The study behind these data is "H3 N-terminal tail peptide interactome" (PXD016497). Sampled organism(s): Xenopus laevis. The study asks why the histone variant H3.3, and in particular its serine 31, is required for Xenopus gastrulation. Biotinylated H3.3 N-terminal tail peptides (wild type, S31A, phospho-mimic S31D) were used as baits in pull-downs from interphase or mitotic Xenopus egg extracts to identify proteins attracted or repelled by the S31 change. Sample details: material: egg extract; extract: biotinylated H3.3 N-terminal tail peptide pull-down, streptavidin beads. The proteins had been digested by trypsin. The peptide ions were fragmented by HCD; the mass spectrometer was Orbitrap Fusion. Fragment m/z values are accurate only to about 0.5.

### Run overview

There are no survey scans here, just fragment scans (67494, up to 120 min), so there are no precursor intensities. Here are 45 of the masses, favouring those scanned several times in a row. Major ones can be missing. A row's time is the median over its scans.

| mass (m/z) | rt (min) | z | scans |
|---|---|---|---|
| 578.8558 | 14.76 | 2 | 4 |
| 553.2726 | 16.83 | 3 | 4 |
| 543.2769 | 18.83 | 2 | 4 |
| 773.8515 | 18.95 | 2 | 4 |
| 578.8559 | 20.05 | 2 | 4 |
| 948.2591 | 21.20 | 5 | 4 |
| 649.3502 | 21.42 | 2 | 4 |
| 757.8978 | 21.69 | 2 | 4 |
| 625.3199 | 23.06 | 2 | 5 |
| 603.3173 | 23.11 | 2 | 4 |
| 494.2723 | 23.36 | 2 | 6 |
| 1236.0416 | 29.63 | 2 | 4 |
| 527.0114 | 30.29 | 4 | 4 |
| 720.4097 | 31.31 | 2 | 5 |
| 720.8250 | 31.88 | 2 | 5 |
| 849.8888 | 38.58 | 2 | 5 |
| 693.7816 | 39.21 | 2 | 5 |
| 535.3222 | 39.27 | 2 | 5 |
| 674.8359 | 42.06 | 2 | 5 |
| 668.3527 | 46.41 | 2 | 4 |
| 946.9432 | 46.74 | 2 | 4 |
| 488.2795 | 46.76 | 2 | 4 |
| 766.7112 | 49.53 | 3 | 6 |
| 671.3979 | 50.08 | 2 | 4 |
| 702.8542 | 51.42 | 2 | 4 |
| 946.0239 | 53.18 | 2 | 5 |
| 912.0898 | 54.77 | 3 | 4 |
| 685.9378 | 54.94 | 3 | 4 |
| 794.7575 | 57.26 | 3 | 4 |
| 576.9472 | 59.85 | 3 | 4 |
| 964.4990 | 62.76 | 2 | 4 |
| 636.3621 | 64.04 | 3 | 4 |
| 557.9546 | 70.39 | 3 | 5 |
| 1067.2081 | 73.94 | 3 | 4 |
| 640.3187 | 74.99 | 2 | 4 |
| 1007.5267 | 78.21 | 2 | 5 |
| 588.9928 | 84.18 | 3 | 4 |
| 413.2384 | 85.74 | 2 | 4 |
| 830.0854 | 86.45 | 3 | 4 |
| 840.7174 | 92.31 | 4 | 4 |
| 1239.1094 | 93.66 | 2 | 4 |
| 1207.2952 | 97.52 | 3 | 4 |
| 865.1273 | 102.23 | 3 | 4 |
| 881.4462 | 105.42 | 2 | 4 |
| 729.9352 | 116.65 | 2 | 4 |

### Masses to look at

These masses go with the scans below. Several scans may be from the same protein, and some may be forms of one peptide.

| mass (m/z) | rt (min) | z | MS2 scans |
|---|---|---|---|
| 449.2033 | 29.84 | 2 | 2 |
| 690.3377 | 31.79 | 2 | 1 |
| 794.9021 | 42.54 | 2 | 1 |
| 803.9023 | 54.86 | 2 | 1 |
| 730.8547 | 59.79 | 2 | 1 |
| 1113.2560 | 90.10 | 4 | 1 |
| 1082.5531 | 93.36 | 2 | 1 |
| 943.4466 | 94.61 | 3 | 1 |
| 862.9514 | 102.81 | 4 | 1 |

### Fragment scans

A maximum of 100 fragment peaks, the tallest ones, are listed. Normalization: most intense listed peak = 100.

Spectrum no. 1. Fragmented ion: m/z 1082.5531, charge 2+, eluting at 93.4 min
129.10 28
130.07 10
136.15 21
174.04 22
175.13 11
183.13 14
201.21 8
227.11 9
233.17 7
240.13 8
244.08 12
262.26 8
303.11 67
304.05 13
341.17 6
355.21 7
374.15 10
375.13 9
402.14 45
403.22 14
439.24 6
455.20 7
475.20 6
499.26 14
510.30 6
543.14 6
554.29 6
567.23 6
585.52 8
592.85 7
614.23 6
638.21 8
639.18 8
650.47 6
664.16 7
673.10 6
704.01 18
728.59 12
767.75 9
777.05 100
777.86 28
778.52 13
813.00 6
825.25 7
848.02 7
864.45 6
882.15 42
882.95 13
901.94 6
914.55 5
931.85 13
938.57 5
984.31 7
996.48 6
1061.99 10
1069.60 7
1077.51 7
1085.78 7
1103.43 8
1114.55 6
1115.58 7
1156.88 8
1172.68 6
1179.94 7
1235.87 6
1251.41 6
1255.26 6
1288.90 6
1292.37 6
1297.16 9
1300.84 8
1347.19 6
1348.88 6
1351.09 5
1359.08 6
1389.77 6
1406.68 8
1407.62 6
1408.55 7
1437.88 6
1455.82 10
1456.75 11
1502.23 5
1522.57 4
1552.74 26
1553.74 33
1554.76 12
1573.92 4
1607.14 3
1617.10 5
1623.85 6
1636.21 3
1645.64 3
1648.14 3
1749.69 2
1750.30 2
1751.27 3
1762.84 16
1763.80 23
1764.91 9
First choice: [Acetyl]-MEVPLPPEDQELRNVIDK, fairly confident, 95%
Ion assignments: {"y2": 262.26, "y9": 1114.55, "y12": 1455.82, "y12++": 728.59, "y13": 1552.74, "y13++": 777.05, "y15": 1762.84, "y15++": 882.15, "y16++": 931.85, "b1": 174.04, "b2": 303.11, "b3": 402.14, "b4": 499.26, "y1-H2O": 129.10, "y2-H2O": 244.08, "a3": 374.15, "a7": 778.52, "b3 isotope": 403.22, "y12 isotope": 1456.75}

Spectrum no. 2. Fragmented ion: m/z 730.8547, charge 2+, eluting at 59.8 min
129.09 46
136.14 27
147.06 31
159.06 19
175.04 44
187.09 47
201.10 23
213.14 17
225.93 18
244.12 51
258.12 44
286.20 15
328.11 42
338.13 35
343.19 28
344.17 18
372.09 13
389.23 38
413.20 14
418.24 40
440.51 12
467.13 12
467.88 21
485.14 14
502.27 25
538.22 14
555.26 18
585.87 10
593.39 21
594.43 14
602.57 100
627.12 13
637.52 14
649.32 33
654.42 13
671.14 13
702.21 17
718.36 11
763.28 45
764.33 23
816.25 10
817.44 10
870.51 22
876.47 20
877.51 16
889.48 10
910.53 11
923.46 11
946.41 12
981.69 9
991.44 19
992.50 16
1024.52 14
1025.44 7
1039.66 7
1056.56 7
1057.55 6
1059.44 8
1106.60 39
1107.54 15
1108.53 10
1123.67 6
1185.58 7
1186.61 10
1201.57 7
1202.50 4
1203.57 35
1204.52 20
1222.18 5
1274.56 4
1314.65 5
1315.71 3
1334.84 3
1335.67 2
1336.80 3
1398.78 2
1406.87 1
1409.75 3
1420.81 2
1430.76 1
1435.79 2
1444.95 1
First choice: ADAPDDLNFLNQK, confident, 99%
Ion assignments: {"y1": 147.06, "y3": 389.23, "y4": 502.27, "y5": 649.32, "y6": 763.28, "y7": 876.47, "y8": 991.44, "y9": 1106.60, "y10": 1203.57, "y10++": 602.57, "y11": 1274.56, "b2": 187.09, "b3": 258.12, "b12": 1314.65, "y1-H2O": 129.09, "y3-NH3": 372.09, "y10-H2O": 1185.58, "y10-H2O++": 593.39, "a2": 159.06, "b11 or y10-NH3": 1186.61, "y6 isotope": 764.33, "y9 isotope": 1107.54, "y10 isotope": 1204.52, "b12 isotope": 1315.71}

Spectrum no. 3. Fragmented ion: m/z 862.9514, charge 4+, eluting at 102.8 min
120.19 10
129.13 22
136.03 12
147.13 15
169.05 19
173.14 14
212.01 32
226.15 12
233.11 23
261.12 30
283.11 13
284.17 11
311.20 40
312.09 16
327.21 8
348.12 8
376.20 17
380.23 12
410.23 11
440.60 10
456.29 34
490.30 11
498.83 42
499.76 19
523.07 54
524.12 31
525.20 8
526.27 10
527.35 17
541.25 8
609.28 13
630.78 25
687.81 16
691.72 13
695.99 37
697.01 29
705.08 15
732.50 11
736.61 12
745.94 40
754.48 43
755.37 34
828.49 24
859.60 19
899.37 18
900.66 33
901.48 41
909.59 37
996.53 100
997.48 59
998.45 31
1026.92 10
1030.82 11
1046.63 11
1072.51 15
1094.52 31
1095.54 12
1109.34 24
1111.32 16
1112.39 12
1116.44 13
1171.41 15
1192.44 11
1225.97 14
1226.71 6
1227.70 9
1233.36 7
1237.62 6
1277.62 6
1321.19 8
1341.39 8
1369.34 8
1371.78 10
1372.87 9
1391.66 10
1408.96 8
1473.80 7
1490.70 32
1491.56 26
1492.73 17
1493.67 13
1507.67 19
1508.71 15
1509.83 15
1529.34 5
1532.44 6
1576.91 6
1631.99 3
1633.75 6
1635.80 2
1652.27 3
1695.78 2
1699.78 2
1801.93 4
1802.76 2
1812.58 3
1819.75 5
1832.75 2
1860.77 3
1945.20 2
First choice: QGPPHINHDDPSLVPNVPYFDLPAGLMAPLVK, confident, 99%
Ion assignments: {"y1": 147.13, "y4": 456.29, "y5": 527.35, "y8": 828.49, "y9": 899.37, "y13": 1371.78, "y15": 1631.99, "b3": 283.11, "b4": 380.23, "b10": 1111.32, "b13++": 705.08, "b14": 1507.67, "b14++": 754.48, "b17++": 909.59, "y1-H2O": 129.13, "b2-NH3": 169.05, "b10-NH3": 1094.52, "b12-H2O": 1277.62, "b13-NH3": 1391.66, "b14-NH3": 1490.70, "b17-H2O++": 900.66, "a15": 1576.91, "b9++ or y10++": 498.83, "y10 or b9": 996.53, "Imm-F": 120.19, "Imm-Y": 136.03, "b10-NH3 isotope": 1095.54, "b10 isotope": 1112.39, "y13 isotope": 1372.87, "b14-NH3 isotope": 1491.56, "b14 isotope": 1508.71}

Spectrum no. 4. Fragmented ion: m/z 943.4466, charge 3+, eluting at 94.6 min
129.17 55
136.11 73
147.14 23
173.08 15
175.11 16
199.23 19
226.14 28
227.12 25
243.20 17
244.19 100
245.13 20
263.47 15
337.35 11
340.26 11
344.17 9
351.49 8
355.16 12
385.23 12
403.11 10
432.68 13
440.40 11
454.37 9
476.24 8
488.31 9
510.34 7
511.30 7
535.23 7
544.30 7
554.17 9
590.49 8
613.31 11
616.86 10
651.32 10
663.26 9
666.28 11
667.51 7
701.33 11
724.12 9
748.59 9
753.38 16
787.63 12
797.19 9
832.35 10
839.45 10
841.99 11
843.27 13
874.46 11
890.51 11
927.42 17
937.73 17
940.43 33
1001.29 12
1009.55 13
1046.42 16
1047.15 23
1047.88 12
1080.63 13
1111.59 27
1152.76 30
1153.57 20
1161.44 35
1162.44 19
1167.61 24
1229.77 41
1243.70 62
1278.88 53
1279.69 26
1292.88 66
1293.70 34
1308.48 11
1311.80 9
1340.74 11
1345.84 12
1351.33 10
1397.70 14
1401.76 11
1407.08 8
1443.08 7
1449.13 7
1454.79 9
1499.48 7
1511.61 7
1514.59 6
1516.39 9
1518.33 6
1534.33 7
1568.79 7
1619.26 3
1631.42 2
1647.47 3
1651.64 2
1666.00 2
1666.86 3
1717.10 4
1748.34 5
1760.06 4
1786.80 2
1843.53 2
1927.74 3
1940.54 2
First choice: no peptide assigned

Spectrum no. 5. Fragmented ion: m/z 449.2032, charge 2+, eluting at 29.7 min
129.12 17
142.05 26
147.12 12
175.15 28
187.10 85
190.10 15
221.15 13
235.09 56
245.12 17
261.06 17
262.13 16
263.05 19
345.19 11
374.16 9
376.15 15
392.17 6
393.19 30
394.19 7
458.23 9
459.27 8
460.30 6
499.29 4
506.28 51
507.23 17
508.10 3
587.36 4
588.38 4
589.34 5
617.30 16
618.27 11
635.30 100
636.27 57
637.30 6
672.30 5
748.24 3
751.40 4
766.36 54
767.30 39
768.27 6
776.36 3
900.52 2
First choice: MMEIMSR, confident, 99%
Ion assignments: {"y1": 175.15, "y2": 262.13, "y3": 393.19, "y4": 506.28, "y5": 635.30, "y6": 766.36, "b2": 263.05, "b3": 392.17, "y3-NH3": 376.15, "y5-H2O": 617.30, "y6-H2O": 748.24, "b3-H2O": 374.16, "a2": 235.09, "b2-H2O or y2-NH3": 245.12, "y3 isotope": 394.19, "y4 isotope": 507.23}

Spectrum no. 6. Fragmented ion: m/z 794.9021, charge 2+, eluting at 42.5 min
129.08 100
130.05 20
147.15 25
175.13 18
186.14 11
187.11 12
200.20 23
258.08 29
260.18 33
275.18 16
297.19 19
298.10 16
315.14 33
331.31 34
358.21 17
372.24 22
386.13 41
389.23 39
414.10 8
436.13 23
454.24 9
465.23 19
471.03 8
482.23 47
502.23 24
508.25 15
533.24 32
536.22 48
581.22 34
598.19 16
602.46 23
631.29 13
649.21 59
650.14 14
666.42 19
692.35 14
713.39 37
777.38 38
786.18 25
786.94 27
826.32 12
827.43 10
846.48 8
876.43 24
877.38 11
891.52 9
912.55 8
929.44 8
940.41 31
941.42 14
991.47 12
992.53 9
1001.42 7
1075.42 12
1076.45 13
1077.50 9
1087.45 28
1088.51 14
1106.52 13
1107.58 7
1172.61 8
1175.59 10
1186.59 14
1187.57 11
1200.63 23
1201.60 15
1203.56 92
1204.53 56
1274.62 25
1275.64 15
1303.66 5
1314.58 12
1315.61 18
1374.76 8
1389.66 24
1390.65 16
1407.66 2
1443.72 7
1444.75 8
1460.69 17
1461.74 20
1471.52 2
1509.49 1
Relative to scan 2, this peptide measures about 128.09 Da heavier. Shared peaks include scan 2's y4, y5, y7, y8, y9, y10, y10++ and y11. Moved by the same mass: scan 2's b2 to 315.14 (b3 here), b3 to 386.13 (b4 here).
First choice: KADAPDDLNFLNQK, confident, 99%
Ion assignments: {"y1": 147.15, "y2": 275.18, "y3": 389.23, "y4": 502.23, "y5": 649.21, "y7": 876.43, "y8": 991.47, "y9": 1106.52, "y10": 1203.56, "y10++": 602.46, "y11": 1274.62, "y12": 1389.66, "y13": 1460.69, "b2": 200.20, "b3": 315.14, "b4": 386.13, "b6": 598.19, "b7": 713.39, "b8": 826.32, "b9": 940.41, "b10": 1087.45, "b11": 1200.63, "b12": 1314.58, "y1-H2O": 129.08, "y2-NH3": 258.08, "y3-NH3": 372.24, "y5-H2O": 631.29, "y10-NH3": 1186.59, "y13-NH3": 1443.72, "b3-H2O": 297.19, "b5-H2O": 465.23, "b6-NH3": 581.22, "a4": 358.21, "a11": 1172.61, "y5 isotope": 650.14, "y7 isotope": 877.38, "b9 isotope": 941.42, "y8 isotope": 992.53, "y9 isotope": 1107.58, "y10-NH3 isotope": 1187.57, "b11 isotope": 1201.60, "y10 isotope": 1204.53, "y11 isotope": 1275.64, "y12 isotope": 1390.65}

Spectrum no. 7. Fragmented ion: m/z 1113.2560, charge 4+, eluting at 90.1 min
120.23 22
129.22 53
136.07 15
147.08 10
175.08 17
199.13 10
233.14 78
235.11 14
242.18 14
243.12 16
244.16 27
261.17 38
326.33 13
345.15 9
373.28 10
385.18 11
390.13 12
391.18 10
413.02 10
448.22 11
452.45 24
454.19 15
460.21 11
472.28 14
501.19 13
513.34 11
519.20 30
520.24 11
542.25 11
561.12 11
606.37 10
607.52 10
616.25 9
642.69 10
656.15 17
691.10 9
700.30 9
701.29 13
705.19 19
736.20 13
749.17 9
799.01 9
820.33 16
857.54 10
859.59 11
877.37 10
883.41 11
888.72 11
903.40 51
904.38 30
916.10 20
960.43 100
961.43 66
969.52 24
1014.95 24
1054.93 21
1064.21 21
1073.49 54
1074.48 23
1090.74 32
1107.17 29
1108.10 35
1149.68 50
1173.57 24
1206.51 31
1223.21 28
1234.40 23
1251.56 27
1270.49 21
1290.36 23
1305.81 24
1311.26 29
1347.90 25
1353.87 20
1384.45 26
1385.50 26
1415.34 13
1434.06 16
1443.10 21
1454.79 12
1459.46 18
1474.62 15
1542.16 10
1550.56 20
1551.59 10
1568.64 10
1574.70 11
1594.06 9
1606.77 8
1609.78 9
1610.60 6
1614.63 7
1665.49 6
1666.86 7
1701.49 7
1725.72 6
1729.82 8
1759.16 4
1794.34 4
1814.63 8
First choice: FLEEDDALDGDEAFEEEDIKKDDGISFSSQLGPTWAGSER as its M+2 isotope, fairly confident, 90%
Ion assignments: {"y1": 175.08, "y3": 391.18, "y4": 448.22, "y6": 705.19, "y8": 903.40, "y9": 960.43, "y10": 1073.49, "y15": 1609.78, "y29++": 1614.63, "y33++": 1814.63, "b2": 261.17, "b3": 390.13, "b6": 749.17, "b7": 820.33, "b2-H2O": 243.12, "b5-H2O": 616.25, "b26-H2O++": 1454.79, "a2": 233.14, "b4-H2O or y5-H2O": 501.19, "y5 or b4": 519.20, "y28++ or b14-NH3": 1550.56, "p-H2O++++": 1108.10, "y8 isotope": 904.38, "y9 isotope": 961.43, "y10 isotope": 1074.48, "y15 isotope": 1610.60}

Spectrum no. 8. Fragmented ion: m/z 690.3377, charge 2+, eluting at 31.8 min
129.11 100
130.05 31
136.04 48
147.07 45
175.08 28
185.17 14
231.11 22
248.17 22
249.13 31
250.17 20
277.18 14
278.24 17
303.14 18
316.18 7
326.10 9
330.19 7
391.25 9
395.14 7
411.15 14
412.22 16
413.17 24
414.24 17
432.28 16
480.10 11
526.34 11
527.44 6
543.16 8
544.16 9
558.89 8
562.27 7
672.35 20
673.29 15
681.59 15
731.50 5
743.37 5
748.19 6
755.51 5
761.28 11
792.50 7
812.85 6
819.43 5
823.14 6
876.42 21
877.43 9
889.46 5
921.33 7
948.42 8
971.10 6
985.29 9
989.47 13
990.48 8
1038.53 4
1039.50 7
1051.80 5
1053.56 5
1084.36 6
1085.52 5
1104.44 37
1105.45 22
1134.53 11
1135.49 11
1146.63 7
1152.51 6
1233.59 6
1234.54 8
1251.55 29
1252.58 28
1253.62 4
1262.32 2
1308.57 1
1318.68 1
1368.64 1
First choice: KFDLDEAEEGVK, confident, 99%
Ion assignments: {"y1": 147.07, "y3": 303.14, "y4": 432.28, "y7": 761.28, "y8": 876.42, "y9": 989.47, "y10": 1104.44, "y11": 1251.55, "b3": 391.25, "b6": 748.19, "b7": 819.43, "b8": 948.42, "b10": 1134.53, "y1-H2O": 129.11, "y5-H2O": 543.16, "y7-H2O": 743.37, "y11-NH3": 1234.54, "a2": 248.17, "p-H2O++": 681.59, "y8 isotope": 877.43, "y9 isotope": 990.48, "y10 isotope": 1105.45, "y11 isotope": 1252.58}

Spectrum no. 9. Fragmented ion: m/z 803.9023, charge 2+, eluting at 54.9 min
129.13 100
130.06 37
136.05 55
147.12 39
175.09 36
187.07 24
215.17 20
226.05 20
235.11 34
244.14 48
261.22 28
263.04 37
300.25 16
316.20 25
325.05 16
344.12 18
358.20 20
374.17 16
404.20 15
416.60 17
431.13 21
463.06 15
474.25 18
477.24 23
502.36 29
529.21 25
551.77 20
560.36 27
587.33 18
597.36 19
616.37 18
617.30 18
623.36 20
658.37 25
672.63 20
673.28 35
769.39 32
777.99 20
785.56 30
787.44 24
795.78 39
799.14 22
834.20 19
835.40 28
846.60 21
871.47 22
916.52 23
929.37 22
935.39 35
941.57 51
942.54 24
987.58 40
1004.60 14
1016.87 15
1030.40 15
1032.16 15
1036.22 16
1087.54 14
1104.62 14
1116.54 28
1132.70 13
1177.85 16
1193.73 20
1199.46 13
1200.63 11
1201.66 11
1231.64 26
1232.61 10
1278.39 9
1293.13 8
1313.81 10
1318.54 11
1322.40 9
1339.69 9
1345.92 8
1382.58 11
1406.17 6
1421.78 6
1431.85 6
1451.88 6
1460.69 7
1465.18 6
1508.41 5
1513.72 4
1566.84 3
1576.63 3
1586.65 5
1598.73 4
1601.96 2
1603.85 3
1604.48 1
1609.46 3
First choice: FDLDEAEEGVKNLK, confident, 98%
Ion assignments: {"y1": 147.12, "y3": 374.17, "y4": 502.36, "y6": 658.37, "y7": 787.44, "y8": 916.52, "y9": 987.58, "y10": 1116.54, "y11": 1231.64, "y11++": 616.37, "b2": 263.04, "b11++": 617.30, "b13": 1460.69, "y1-H2O": 129.13, "b3-H2O": 358.20, "b6-H2O": 673.28, "b10-H2O": 1087.54, "a2": 235.11, "p-NH3++": 795.78, "y11 isotope": 1232.61}

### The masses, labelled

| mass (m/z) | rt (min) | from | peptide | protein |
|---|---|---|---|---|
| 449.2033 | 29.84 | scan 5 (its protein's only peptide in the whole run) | MMEIMSR | rps3a-b (rests on one peptide) |
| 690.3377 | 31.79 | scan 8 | KFDLDEAEEGVK | eif2s2.S |
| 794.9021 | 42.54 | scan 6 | KADAPDDLNFLNQK | eif2s2.S |
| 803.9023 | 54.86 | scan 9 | FDLDEAEEGVKNLK | eif2s2.S |
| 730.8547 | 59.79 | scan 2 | ADAPDDLNFLNQK | eif2s2.S |
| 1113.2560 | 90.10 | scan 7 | FLEEDDALDGDEAFEEEDIKKDDGISFSSQLGPTWAGSER as its M+2 isotope | eif2s2.S |
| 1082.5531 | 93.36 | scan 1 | [Acetyl]-MEVPLPPEDQELRNVIDK | cherp.L |
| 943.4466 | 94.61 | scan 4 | not assigned | - |
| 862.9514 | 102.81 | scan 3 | QGPPHINHDDPSLVPNVPYFDLPAGLMAPLVK | cherp.L |

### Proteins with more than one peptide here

- Scans 1 and 3: 2 peptides of Calcium homeostasis endoplasmic reticulum protein (cherp.L, Q68F05). These scans cover residues 1-18 and 623-654 of its 933 residues.
- Scans 2, 6, 7, 8 and 9: 5 peptides of Eukaryotic translation initiation factor 2 subunit 2 (eif2s2.S, Q3KQE0). These scans cover residues 65-78, 86-100 and 132-171 of its 332 residues.